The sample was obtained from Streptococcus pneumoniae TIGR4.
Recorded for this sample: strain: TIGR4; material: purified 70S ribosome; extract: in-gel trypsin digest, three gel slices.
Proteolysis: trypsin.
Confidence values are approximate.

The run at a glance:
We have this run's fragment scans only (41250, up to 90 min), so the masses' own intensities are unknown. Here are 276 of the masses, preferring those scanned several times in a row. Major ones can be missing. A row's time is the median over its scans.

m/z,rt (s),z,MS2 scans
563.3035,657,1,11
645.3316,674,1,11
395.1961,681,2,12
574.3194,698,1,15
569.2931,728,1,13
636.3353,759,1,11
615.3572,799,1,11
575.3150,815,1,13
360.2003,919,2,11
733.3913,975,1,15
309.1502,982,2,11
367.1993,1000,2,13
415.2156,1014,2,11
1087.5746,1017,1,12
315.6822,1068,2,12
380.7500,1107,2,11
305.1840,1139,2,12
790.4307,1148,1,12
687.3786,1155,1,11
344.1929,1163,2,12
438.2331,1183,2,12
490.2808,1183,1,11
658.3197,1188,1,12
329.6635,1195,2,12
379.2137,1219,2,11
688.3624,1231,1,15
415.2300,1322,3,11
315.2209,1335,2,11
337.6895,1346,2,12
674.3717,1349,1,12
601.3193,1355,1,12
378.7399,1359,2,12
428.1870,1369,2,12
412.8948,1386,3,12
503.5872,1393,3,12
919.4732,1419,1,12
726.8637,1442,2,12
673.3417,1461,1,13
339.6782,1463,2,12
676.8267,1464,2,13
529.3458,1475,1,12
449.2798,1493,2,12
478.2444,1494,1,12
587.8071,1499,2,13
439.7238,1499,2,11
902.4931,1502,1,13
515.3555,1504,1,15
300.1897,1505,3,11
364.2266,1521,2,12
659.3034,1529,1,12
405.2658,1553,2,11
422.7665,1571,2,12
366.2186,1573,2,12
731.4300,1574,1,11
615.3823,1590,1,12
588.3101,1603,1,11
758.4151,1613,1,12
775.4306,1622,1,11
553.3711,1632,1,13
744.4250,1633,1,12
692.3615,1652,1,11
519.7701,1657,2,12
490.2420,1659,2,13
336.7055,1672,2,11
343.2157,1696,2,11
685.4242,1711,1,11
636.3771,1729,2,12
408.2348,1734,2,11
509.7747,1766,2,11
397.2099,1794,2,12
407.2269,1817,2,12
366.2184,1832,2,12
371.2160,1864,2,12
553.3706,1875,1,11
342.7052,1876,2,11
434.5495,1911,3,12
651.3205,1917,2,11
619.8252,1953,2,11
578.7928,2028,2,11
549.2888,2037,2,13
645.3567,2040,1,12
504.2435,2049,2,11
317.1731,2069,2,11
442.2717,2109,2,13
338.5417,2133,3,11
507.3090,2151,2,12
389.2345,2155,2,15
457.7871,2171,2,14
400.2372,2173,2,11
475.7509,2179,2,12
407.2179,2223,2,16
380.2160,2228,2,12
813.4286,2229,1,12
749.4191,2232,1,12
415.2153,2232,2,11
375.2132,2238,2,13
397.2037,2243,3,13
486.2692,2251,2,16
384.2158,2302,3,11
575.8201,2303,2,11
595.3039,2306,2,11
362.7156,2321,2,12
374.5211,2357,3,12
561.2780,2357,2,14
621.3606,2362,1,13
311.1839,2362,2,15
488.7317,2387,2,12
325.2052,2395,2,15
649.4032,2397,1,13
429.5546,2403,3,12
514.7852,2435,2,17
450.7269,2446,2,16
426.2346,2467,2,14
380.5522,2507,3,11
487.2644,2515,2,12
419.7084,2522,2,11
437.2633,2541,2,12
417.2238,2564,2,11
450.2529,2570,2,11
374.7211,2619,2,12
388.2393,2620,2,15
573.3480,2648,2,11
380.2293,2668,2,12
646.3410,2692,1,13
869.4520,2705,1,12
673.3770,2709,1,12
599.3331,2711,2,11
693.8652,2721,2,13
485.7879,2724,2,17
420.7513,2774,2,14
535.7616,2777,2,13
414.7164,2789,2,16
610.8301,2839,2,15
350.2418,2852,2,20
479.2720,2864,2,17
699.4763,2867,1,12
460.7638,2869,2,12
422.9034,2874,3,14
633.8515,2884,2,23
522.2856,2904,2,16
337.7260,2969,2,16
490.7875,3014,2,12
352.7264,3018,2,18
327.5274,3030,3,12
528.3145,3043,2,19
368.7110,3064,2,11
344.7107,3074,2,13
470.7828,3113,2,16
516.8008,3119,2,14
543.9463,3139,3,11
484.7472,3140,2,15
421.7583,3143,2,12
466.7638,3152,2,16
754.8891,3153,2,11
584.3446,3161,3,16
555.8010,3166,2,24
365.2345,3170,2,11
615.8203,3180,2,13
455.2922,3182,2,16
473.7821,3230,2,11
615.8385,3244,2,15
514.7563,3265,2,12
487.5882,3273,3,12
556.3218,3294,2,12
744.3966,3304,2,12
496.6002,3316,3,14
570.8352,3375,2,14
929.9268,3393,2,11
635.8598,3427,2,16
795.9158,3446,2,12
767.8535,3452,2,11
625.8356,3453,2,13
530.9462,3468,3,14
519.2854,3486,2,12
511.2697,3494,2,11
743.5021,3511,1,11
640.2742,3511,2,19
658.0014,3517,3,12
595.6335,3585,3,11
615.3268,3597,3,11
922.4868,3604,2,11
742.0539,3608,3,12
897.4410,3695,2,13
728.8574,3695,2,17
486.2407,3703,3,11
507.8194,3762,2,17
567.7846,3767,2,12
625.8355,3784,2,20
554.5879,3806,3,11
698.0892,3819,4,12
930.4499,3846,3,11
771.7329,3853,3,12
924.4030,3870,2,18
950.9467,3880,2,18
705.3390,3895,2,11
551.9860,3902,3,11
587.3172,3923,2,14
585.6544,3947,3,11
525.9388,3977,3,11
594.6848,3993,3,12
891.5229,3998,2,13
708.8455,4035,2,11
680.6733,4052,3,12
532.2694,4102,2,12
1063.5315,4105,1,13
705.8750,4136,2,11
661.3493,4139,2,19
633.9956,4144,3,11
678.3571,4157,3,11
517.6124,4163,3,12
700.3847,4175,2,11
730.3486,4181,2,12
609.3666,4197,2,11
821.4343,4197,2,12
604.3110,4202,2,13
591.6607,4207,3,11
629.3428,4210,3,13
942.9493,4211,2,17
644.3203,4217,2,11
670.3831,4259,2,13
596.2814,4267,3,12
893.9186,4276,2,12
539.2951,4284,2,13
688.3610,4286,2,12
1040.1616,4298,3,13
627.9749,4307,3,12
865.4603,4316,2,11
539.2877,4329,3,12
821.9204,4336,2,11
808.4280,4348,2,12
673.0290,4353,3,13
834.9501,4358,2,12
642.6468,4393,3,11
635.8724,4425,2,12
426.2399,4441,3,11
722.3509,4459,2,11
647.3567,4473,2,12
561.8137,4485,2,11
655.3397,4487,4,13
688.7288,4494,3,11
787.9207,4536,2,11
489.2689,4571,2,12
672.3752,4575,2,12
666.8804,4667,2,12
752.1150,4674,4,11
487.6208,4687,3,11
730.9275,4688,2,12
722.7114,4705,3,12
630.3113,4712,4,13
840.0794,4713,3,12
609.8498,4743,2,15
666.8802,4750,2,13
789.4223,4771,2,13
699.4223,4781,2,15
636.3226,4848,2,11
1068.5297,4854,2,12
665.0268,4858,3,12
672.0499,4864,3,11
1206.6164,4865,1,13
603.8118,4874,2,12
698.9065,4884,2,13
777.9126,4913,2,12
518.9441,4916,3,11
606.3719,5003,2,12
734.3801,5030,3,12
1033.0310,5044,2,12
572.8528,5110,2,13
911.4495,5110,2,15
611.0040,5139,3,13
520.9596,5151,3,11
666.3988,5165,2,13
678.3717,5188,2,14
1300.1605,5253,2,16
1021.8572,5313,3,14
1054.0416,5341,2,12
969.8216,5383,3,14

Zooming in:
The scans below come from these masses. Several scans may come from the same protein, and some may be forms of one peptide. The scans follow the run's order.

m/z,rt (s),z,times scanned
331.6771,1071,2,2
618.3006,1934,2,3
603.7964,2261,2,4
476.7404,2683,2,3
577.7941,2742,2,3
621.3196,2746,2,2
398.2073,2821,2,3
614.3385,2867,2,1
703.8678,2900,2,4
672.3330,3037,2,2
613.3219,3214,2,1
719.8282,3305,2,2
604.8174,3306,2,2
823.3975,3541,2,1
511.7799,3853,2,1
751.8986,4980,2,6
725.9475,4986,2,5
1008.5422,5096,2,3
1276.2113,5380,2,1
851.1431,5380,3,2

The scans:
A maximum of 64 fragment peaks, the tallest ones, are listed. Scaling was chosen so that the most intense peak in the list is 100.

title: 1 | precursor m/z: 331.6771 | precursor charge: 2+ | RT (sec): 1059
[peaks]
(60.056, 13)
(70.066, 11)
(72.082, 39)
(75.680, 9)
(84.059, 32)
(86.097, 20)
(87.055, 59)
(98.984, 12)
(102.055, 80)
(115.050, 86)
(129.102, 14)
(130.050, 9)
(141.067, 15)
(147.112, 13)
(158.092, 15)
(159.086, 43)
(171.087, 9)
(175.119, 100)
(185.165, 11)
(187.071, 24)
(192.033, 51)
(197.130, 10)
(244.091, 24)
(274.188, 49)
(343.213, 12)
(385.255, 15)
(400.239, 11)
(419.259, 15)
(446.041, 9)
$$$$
Fragment assignments: no ion series assigned
Peptide: no reliable match

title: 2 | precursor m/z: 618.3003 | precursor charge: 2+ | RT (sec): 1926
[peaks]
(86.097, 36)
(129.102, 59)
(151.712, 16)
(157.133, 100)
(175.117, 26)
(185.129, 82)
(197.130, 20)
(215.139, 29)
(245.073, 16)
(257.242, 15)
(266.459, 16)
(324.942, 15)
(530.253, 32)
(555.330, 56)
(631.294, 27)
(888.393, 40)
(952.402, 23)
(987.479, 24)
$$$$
Fragment assignments: {"86.097": "immonium L/I", "157.133": "a2", "175.117": "y1", "185.129": "b2", "530.253": "y4", "631.294": "y5", "888.393": "y8-CH4SO", "952.402": "y8"}
Peptide: AIVSSM[Oxidation]TPEER
ID confidence: firm, 99%

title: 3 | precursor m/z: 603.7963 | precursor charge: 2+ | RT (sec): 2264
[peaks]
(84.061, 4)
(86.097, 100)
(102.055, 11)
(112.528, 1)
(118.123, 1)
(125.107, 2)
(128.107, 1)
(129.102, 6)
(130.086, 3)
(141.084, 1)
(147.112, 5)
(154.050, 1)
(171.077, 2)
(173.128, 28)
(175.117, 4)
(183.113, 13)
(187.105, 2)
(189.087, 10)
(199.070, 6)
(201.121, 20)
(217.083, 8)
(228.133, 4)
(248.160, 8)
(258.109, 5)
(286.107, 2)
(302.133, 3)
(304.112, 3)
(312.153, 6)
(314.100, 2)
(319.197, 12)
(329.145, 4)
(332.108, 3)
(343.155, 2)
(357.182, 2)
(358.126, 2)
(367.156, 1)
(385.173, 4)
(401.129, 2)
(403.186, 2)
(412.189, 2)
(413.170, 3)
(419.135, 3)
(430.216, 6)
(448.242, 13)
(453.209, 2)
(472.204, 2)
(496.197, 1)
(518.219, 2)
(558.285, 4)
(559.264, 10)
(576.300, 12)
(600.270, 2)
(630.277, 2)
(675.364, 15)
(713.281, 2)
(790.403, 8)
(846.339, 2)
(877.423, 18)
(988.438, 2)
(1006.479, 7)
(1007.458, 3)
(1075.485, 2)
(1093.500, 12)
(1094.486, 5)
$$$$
Fragment assignments: {"86.097": "immonium L/I", "102.055": "immonium E", "129.102": "y1-H2O", "130.086": "y1-NH3", "147.112": "y1", "173.128": "a2", "183.113": "b2-H2O", "189.087": "internal SE-CO", "199.070": "internal SE-H2O", "201.121": "b2", "217.083": "internal SE", "228.133": "internal VQ", "248.160": "y2", "258.109": "internal QE", "302.133": "internal SDV", "304.112": "internal SES", "312.153": "b3-H2O", "314.100": "internal ESD-H2O", "319.197": "y3", "329.145": "internal QEA", "332.108": "internal ESD", "430.216": "y8-H2O^2", "448.242": "y4", "472.204": "internal DVQE", "558.285": "y5-H2O", "559.264": "y5-NH3", "576.300": "y5", "675.364": "y6", "790.403": "y7", "877.423": "y8", "1006.479": "y9", "1075.485": "y10-H2O", "1093.500": "y10"}
Peptide: ISESDVQEATK
ID confidence: firm, 99%

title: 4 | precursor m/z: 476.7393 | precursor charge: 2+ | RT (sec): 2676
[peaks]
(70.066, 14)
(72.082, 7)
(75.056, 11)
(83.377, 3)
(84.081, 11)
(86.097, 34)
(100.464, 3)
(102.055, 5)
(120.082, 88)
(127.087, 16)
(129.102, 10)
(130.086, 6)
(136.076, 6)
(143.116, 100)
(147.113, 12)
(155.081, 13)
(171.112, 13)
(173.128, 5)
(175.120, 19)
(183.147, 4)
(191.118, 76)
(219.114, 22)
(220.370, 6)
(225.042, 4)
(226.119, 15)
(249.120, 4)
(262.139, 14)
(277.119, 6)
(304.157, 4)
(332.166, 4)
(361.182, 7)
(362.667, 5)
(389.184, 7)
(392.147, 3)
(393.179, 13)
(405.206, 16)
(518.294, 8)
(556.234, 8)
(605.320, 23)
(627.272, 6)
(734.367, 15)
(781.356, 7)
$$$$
Fragment assignments: {"86.097": "immonium L/I", "102.055": "immonium E", "120.082": "immonium F", "175.120": "y1", "191.118": "a2", "219.114": "b2", "277.119": "internal FE", "304.157": "y2", "405.206": "y3", "518.294": "y4", "605.320": "y5", "734.367": "y6"}
Peptide: AFESLTER
ID confidence: firm, 99%

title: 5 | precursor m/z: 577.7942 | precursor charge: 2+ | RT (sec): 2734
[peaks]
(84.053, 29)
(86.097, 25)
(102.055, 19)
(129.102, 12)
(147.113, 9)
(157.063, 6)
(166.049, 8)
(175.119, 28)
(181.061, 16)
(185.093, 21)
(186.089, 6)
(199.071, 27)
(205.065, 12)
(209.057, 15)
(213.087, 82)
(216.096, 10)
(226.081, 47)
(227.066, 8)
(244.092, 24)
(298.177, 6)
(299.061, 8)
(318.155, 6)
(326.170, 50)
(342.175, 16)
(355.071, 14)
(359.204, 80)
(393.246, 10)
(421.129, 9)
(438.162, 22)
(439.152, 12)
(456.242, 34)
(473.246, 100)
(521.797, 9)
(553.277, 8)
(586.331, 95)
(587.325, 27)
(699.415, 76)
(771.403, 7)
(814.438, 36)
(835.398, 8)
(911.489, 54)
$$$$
Fragment assignments: {"86.097": "immonium L/I", "102.055": "a1", "175.119": "y1", "185.093": "internal PS", "213.087": "internal PD", "216.096": "a2", "226.081": "b2-H2O", "227.066": "b2-NH3", "244.092": "b2", "326.170": "internal PDL", "342.175": "y3-NH3", "359.204": "y3", "438.162": "b4-H2O", "456.242": "internal DLLN", "473.246": "y4", "586.331": "y5", "699.415": "y6", "814.438": "y7", "911.489": "y8"}
Peptide: ENPDLLNPSR
ID confidence: firm, 99%

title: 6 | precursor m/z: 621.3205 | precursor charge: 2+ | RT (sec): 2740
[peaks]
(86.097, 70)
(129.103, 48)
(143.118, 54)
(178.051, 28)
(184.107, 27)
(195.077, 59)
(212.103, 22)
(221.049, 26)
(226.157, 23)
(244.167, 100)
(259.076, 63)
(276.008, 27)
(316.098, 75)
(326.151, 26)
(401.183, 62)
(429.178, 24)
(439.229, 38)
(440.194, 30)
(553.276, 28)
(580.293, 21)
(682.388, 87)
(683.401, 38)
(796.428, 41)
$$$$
Fragment assignments: {"86.097": "immonium L/I", "129.103": "y1-H2O", "212.103": "b2-CH4SO", "226.157": "y2-H2O", "244.167": "y2", "259.076": "b2-NH3", "316.098": "b3-NH3", "429.178": "b4-NH3", "439.229": "internal INPN", "682.388": "y6", "796.428": "y7"}
Peptide: QM[Oxidation]GINPNNLPK
ID confidence: good, 90%

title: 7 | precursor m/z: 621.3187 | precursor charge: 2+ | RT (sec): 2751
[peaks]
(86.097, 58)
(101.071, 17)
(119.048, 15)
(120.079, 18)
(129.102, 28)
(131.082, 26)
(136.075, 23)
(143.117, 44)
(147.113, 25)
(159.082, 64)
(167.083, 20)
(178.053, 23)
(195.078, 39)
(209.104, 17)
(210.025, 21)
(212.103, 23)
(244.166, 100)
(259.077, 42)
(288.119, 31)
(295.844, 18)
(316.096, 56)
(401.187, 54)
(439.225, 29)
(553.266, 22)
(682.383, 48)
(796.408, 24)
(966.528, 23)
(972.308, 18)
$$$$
Fragment assignments: {"86.097": "immonium L/I", "101.071": "a1", "129.102": "y1-H2O", "147.113": "y1", "212.103": "b2-CH4SO", "244.166": "y2", "259.077": "b2-NH3", "316.096": "b3-NH3", "682.383": "y6", "966.528": "y9"}
Peptide: QM[Oxidation]GINPNNLPK
ID confidence: good, 90%

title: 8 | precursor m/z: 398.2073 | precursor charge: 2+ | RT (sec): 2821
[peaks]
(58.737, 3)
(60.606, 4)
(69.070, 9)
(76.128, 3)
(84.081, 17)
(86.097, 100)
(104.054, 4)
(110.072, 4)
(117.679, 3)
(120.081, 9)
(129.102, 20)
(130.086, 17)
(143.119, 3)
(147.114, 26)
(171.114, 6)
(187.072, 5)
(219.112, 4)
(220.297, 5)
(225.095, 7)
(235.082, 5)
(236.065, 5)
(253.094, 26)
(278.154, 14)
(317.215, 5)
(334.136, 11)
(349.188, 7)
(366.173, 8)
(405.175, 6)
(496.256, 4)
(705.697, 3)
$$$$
Fragment assignments: {"84.081": "immonium K-NH3", "86.097": "immonium L/I", "104.054": "immonium M", "120.081": "immonium F", "129.102": "y1-H2O", "130.086": "y1-NH3", "143.119": "a2", "147.114": "y1", "171.114": "b2", "187.072": "internal GE", "219.112": "internal FA", "278.154": "y2", "349.188": "y3", "405.175": "internal GEFA", "496.256": "y4"}
Peptide: IGEFAMK
ID confidence: firm, 99%

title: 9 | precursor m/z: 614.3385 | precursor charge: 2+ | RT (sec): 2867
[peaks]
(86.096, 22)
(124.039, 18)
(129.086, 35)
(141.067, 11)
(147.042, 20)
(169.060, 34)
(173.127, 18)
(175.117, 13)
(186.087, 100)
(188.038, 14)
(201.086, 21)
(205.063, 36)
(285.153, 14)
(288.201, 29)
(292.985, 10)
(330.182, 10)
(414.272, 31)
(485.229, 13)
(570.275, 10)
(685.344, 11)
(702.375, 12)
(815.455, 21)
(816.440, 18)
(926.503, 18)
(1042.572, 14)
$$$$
Fragment assignments: {"86.096": "immonium L/I", "169.060": "b2-NH3", "186.087": "b2", "285.153": "b3", "485.229": "internal LQNE", "685.344": "y6-NH3", "702.375": "y6", "815.455": "y7", "926.503": "y8-NH3", "1042.572": "y9"}
Peptide: GQVQLQNELAK
ID confidence: good, 90%

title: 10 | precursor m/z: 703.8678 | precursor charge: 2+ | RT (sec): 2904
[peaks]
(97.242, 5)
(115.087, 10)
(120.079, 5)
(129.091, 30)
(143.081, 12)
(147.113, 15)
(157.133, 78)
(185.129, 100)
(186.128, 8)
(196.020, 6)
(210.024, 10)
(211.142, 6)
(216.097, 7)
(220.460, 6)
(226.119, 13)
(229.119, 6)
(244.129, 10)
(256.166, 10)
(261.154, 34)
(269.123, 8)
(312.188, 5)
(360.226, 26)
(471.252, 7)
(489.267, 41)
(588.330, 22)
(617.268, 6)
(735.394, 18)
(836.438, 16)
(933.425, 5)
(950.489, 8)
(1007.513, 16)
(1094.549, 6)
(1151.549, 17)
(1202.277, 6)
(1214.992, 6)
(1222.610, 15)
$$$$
Fragment assignments: {"115.087": "internal AA-CO", "120.079": "immonium F", "143.081": "internal AA", "147.113": "y1", "157.133": "a2", "185.129": "b2", "216.097": "internal NT", "229.119": "internal VE", "244.129": "y2-NH3", "256.166": "b3", "261.154": "y2", "360.226": "y3", "471.252": "y4-H2O", "489.267": "y4", "588.330": "y5", "735.394": "y6", "836.438": "y7", "950.489": "y8", "1007.513": "y9", "1094.549": "y10", "1151.549": "y11", "1222.610": "y12"}
Peptide: IAAGSGNTFVEVNK
ID confidence: firm, 99%

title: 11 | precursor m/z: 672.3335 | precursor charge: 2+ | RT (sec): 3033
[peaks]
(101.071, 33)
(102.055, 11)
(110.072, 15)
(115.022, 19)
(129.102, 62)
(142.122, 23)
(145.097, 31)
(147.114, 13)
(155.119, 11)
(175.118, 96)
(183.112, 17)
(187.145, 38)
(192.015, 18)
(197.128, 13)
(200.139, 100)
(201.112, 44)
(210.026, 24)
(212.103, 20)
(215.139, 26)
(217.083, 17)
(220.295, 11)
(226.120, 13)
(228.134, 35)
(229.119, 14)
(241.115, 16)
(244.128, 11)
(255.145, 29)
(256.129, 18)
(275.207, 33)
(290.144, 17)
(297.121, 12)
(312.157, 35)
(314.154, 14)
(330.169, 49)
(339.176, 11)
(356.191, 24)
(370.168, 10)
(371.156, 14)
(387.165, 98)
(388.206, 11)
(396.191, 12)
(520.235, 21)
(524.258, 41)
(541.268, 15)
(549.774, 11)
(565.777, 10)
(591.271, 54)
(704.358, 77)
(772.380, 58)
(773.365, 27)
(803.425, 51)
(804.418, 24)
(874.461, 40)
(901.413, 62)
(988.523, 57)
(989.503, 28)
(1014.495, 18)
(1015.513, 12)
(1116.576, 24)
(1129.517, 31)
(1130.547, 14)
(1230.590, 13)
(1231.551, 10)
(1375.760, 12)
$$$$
Fragment assignments: {"102.055": "immonium E", "110.072": "immonium H", "175.118": "y1", "187.145": "a2", "197.128": "b2-H2O", "215.139": "b2", "290.144": "y2", "312.157": "b3-H2O", "330.169": "b3", "370.168": "y3-NH3", "524.258": "y4", "772.380": "y6", "901.413": "y7", "1014.495": "y8", "1129.517": "y9", "1230.590": "y10"}
Peptide: ITDIETFHPDR
ID confidence: firm, 99%
Likely interfering peptide: NLQNAVIATEDR (2+), giving b2 228.134, b3 356.191, y4 520.235, b5 541.268, y5 591.271, y6 704.358, y7 803.425, y8 874.461

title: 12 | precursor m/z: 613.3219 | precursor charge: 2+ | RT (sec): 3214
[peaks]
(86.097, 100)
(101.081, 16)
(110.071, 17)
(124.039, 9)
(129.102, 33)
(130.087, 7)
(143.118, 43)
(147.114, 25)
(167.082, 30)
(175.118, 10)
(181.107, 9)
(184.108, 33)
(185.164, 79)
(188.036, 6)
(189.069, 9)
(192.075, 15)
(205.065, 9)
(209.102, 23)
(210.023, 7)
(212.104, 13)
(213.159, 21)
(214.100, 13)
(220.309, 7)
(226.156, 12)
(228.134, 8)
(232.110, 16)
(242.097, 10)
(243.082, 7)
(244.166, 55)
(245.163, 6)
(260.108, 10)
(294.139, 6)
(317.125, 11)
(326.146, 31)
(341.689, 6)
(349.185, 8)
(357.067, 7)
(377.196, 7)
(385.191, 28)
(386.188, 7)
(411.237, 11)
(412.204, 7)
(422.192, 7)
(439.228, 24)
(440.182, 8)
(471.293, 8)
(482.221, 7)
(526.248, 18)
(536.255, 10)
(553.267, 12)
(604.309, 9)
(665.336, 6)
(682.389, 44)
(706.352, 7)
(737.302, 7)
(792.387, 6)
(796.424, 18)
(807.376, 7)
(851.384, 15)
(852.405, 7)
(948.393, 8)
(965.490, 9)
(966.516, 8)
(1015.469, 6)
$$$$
Against scan 7, this peptide measures about 15.99 Da lighter. Shared peaks include scan 7's y1, y2 and y6.
Fragment assignments: {"86.097": "immonium L/I", "129.102": "y1-H2O", "130.087": "y1-NH3", "147.114": "y1", "226.156": "y2-H2O", "232.110": "a2", "242.097": "b2-H2O", "243.082": "b2-NH3", "244.166": "y2", "260.108": "b2", "317.125": "b3", "326.146": "internal NPN", "412.204": "b4-H2O", "439.228": "internal INPN", "471.293": "y4", "526.248": "b5-H2O", "604.309": "precursor-H2O^2", "682.389": "y6", "796.424": "y7", "851.384": "b8-H2O"}
Peptide: QMGINPNNLPK
ID confidence: firm, 99%

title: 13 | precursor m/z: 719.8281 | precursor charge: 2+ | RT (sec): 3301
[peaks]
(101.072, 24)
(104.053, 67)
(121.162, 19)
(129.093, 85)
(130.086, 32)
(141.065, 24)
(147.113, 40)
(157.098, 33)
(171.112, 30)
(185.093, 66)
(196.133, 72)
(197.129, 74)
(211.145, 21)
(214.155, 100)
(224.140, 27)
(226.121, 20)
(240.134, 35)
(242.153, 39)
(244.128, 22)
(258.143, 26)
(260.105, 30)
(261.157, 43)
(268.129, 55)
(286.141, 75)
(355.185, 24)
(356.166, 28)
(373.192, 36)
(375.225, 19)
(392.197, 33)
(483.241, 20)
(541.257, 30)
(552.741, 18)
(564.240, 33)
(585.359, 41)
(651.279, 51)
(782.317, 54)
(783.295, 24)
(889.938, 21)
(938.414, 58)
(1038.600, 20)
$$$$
Fragment assignments: {"101.072": "a1", "104.053": "immonium M", "130.086": "y1-NH3", "147.113": "y1", "157.098": "internal GV", "214.155": "a2", "224.140": "b2-H2O", "242.153": "b2", "244.128": "y2-NH3", "260.105": "internal MQ", "261.157": "y2", "355.185": "b3-H2O", "356.166": "b3-NH3", "373.192": "b3", "392.197": "y3", "483.241": "b4-H2O", "564.240": "y5", "651.279": "y6", "782.317": "y7", "938.414": "y9"}
Peptide: QLMQGVMSGDMNK
ID confidence: firm, 99%

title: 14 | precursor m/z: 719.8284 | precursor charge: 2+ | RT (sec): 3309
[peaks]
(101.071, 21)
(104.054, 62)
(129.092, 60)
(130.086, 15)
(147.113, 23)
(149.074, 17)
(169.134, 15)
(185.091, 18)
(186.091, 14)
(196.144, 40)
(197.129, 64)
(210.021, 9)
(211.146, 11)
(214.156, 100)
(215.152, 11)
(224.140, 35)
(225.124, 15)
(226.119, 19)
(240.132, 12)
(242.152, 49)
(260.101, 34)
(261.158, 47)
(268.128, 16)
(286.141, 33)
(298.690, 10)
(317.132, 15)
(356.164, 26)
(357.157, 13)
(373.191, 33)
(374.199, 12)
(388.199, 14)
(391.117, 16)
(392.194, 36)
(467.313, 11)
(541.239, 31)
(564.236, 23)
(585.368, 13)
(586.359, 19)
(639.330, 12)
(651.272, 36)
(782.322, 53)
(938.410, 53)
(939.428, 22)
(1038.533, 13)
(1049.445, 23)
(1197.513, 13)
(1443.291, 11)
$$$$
The same precursor as scan 13 and at about the same time. Recurring here: that scan's b3, y1, y2, y3, y5, y6, y7 and y9.
Fragment assignments: {"101.071": "a1", "104.054": "immonium M", "130.086": "y1-NH3", "147.113": "y1", "214.156": "a2", "224.140": "b2-H2O", "225.124": "b2-NH3", "242.152": "b2", "261.158": "y2", "317.132": "y6-H2O^2", "356.164": "b3-NH3", "373.191": "b3", "392.194": "y3", "541.239": "b5-NH3", "564.236": "y5", "639.330": "b6-H2O", "651.272": "y6", "782.322": "y7", "938.410": "y9", "1049.445": "y10-NH3", "1197.513": "y11"}
Peptide: QLMQGVMSGDMNK
ID confidence: firm, 99%

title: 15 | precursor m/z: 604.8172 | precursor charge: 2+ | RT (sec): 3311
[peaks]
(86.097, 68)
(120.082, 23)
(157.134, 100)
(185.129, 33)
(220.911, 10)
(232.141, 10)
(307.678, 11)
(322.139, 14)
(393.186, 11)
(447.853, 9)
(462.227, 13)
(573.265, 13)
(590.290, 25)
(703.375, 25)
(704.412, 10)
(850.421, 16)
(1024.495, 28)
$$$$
Fragment assignments: {"86.097": "immonium L/I", "120.082": "immonium F", "157.134": "a2", "185.129": "b2", "232.141": "y2", "322.139": "internal SSF", "462.227": "y4", "573.265": "y5-NH3", "590.290": "y5", "703.375": "y6", "1024.495": "y9"}
Peptide: AISSFIQTEGR
ID confidence: tentative, 50%
Alternative assignments: ALSSFIQTEGR, tentative, 50%

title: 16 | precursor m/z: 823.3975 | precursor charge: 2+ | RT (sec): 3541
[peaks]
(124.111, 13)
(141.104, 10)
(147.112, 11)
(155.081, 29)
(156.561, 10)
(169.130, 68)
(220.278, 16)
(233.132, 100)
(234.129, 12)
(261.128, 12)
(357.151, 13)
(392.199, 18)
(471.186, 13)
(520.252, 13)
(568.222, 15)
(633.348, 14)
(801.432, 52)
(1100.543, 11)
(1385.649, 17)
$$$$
Fragment assignments: {"147.112": "y1", "155.081": "internal PG", "233.132": "a2", "261.128": "b2", "392.199": "y3", "520.252": "y4", "633.348": "y5", "801.432": "y7", "1100.543": "y10", "1385.649": "y13"}
Peptide: M[Oxidation]IPGMANNPALQNMK
ID confidence: firm, 98%

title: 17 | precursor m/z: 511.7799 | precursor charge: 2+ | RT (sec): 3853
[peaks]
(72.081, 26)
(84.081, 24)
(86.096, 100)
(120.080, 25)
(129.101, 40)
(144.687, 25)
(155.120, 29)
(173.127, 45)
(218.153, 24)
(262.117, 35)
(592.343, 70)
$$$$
Fragment assignments: {"84.081": "immonium K-NH3", "86.096": "immonium L/I", "120.080": "immonium F", "129.101": "y1-H2O", "218.153": "y2", "262.117": "internal FN", "592.343": "y5"}
Peptide: ETSIFNLAK
ID confidence: good, 90%

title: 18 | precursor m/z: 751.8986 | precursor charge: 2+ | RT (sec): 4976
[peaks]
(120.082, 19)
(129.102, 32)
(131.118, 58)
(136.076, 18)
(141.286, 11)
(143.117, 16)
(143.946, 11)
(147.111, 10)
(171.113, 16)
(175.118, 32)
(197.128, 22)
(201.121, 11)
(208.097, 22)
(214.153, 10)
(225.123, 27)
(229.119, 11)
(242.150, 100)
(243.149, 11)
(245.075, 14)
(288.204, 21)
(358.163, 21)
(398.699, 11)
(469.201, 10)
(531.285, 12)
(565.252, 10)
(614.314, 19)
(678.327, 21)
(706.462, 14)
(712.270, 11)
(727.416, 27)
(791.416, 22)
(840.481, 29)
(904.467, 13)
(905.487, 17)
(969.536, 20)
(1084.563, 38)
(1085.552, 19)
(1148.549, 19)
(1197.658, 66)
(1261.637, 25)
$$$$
Fragment assignments: {"175.118": "y1", "214.153": "a2", "225.123": "b2-NH3", "242.150": "b2", "288.204": "y2", "358.163": "internal IDE", "531.285": "y4", "678.327": "y5", "791.416": "y6", "969.536": "y8-CH4SO", "1084.563": "y9-CH4SO", "1148.549": "y9", "1261.637": "y10"}
Peptide: LQIDELLM[Oxidation]NELR
ID confidence: firm, 99%

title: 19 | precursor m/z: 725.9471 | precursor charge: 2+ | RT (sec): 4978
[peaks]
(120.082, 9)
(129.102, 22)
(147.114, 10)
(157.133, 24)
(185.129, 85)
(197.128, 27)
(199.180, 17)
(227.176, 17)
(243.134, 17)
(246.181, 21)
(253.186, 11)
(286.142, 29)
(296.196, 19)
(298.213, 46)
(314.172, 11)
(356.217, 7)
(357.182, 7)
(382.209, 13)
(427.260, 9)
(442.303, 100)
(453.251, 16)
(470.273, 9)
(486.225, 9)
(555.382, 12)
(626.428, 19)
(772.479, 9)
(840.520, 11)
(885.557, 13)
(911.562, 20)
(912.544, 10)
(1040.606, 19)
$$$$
Fragment assignments: {"129.102": "y1-H2O", "147.114": "y1", "157.133": "a2", "185.129": "b2", "197.128": "internal PV", "199.180": "internal LL-CO", "227.176": "internal LL", "243.134": "internal LE", "246.181": "y2", "286.142": "internal ADV", "296.196": "internal PVV", "298.213": "b3", "314.172": "internal LEA", "356.217": "internal LLE", "442.303": "y4", "555.382": "y5", "626.428": "y6", "840.520": "y8", "911.562": "y9", "1040.606": "y10"}
Peptide: LALLEADVALPVVK
ID confidence: firm, 99%

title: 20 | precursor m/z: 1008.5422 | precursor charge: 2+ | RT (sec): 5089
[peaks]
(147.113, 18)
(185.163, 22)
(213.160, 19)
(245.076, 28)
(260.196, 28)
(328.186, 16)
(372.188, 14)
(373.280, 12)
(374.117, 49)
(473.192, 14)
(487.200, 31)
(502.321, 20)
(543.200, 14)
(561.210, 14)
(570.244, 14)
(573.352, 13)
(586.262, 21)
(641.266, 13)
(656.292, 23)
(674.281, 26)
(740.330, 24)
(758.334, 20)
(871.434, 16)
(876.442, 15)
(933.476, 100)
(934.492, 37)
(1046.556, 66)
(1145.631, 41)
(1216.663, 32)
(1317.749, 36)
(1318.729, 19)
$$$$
Fragment assignments: {"147.113": "y1", "185.163": "a2", "213.160": "b2", "245.076": "internal DE", "260.196": "y2", "328.186": "b3", "373.280": "y3", "374.117": "internal DEE", "487.200": "internal DEEL", "502.321": "y4", "573.352": "y5", "586.262": "b5", "871.434": "b8", "933.476": "y9", "1046.556": "y10", "1145.631": "y11", "1216.663": "y12", "1317.749": "y13"}
Peptide: IVDEELTAVLGSDTAEIIK
ID confidence: firm, 99%

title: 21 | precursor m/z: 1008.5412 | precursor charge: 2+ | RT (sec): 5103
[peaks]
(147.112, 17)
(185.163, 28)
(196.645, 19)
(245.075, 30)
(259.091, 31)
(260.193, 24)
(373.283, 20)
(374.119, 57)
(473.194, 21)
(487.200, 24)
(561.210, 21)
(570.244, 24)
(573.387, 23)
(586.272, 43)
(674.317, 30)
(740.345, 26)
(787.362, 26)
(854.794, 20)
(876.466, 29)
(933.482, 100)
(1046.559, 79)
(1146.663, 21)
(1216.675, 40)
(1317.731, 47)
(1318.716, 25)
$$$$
The same precursor as scan 20 and at about the same time. The peaks in common include that scan's b5, y1, y2, y3, y9, y10, y12 and y13.
Fragment assignments: {"147.112": "y1", "185.163": "a2", "245.075": "internal DE", "259.091": "internal EE", "260.193": "y2", "373.283": "y3", "374.119": "internal DEE", "487.200": "internal DEEL", "586.272": "b5", "876.466": "y8", "933.482": "y9", "1046.559": "y10", "1216.675": "y12", "1317.731": "y13"}
Peptide: IVDEELTAVLGSDTAEIIK
ID confidence: firm, 99%

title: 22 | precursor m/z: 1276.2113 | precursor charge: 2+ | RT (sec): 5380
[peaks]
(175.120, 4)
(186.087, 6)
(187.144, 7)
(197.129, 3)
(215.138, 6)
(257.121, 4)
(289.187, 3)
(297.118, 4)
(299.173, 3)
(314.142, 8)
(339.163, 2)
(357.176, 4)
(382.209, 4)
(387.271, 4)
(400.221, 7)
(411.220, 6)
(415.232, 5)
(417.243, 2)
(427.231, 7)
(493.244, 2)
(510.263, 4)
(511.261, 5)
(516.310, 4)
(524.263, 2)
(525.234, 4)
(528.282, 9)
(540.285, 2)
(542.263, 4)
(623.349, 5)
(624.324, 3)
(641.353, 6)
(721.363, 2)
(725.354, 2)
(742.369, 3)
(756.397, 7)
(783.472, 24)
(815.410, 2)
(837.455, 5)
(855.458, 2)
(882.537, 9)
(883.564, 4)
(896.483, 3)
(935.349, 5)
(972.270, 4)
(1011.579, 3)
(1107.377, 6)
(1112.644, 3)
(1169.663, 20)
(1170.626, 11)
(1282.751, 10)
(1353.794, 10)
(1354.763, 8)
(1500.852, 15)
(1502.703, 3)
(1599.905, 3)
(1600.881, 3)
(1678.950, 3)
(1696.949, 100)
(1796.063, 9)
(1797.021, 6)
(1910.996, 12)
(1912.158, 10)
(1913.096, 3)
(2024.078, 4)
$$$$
Fragment assignments: {"175.120": "y1", "186.087": "internal GQ", "187.144": "a2", "197.129": "b2-H2O", "215.138": "b2", "299.173": "internal LGQ", "357.176": "internal QID", "382.209": "b4-H2O", "387.271": "y3", "400.221": "b4", "415.232": "internal PVFA", "427.231": "internal LGQQ", "510.263": "b5-H2O", "511.261": "b5-NH3", "516.310": "y4", "528.282": "b5", "623.349": "b6-H2O", "624.324": "b6-NH3", "641.353": "b6", "756.397": "b7", "783.472": "y7", "837.455": "b8-H2O", "855.458": "b8", "882.537": "y8", "1011.579": "y9", "1112.644": "y10", "1169.663": "y11", "1282.751": "y12", "1353.794": "y13", "1500.852": "y14", "1599.905": "y15", "1678.950": "y16-H2O", "1696.949": "y16", "1796.063": "y17"}
Peptide: TLGQQIDVPVFALGTEVPAVEIVR
ID confidence: firm, 99%

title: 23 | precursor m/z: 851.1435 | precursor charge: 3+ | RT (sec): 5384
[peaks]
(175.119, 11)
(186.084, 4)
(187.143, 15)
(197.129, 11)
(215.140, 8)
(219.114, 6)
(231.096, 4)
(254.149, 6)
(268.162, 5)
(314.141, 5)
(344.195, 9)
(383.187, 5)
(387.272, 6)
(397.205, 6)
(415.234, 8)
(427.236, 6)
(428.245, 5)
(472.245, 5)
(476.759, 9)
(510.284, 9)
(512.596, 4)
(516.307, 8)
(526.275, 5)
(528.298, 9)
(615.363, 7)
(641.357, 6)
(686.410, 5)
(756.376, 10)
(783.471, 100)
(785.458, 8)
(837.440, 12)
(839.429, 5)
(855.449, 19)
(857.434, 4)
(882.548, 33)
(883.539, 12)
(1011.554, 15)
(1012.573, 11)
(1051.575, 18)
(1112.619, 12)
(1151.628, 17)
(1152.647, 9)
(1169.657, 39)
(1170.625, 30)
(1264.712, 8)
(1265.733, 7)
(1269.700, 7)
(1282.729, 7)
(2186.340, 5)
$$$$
Same neutral mass as scan 22, at another charge and at about the same time. Shared peaks include that scan's y1, y3, y4, y7, y8, y10, y11 and y12.
Fragment assignments: {"175.119": "y1", "187.143": "a2", "197.129": "b2-H2O", "215.140": "b2", "219.114": "internal FA", "231.096": "internal TE", "254.149": "b3-H2O", "344.195": "internal PVF", "383.187": "b4-NH3", "387.272": "y3", "397.205": "internal EVPA", "415.234": "internal PVFA", "516.307": "y4", "641.357": "b6", "686.410": "y6", "756.376": "b7", "783.471": "y7", "837.440": "b8-H2O", "855.449": "b8", "882.548": "y8", "1012.573": "y19^2", "1051.575": "b10", "1112.619": "y10", "1151.628": "y11-H2O", "1152.647": "y11-NH3", "1169.657": "y11", "1264.712": "y12-H2O", "1265.733": "y12-NH3", "1269.700": "b12", "1282.729": "y12"}
Peptide: TLGQQIDVPVFALGTEVPAVEIVR
ID confidence: firm, 99%

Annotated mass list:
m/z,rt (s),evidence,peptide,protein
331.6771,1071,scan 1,unknown,-
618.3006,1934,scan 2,AIVSSM[Oxidation]TPEER,ffh
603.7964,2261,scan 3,ISESDVQEATK,ffh
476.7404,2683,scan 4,AFESLTER,ffh
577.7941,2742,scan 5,ENPDLLNPSR,ffh
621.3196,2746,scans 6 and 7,QM[Oxidation]GINPNNLPK,ffh
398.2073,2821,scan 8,IGEFAMK,ffh
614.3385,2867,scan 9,GQVQLQNELAK,SP_0483
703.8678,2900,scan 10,IAAGSGNTFVEVNK,ffh
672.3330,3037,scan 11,ITDIETFHPDR,ffh
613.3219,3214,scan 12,QMGINPNNLPK,ffh
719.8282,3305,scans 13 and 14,QLMQGVMSGDMNK,ffh
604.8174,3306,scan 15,AISSFIQTEGR (I or L uncertain),SP_0483 (or a close relative)
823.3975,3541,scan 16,M[Oxidation]IPGMANNPALQNMK,ffh
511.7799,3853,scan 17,ETSIFNLAK,SP_0483 (or a close relative)
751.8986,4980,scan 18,LQIDELLM[Oxidation]NELR,ffh
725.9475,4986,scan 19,LALLEADVALPVVK,ffh
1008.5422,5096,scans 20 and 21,IVDEELTAVLGSDTAEIIK,ffh
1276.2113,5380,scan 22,TLGQQIDVPVFALGTEVPAVEIVR,ffh
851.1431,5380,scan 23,TLGQQIDVPVFALGTEVPAVEIVR,ffh

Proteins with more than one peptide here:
- Scans 2, 3, 4, 5, 6, 7, 8, 10, 11, 12, 13, 14, 16, 18, 19, 20, 21, 22 and 23: 14 peptides of Signal recognition particle protein (ffh, A0A0H2UQC2). These scans cover residues 2-9, 23-33, 37-50, 78-96, 151-174, 196-207, 280-290, 353-367, 378-398, 402-415, 425-437, 441-451 and 499-505 of its 523 residues.
- Scans 9, 15 and 17: 3 peptides of Putative ABC transporter ATP-binding protein SP_0483 (SP_0483, Q97SA3). These scans cover residues 278-288, 341-351 and 529-537 of its 560 residues. 2 of the peptides could also come from a close relative.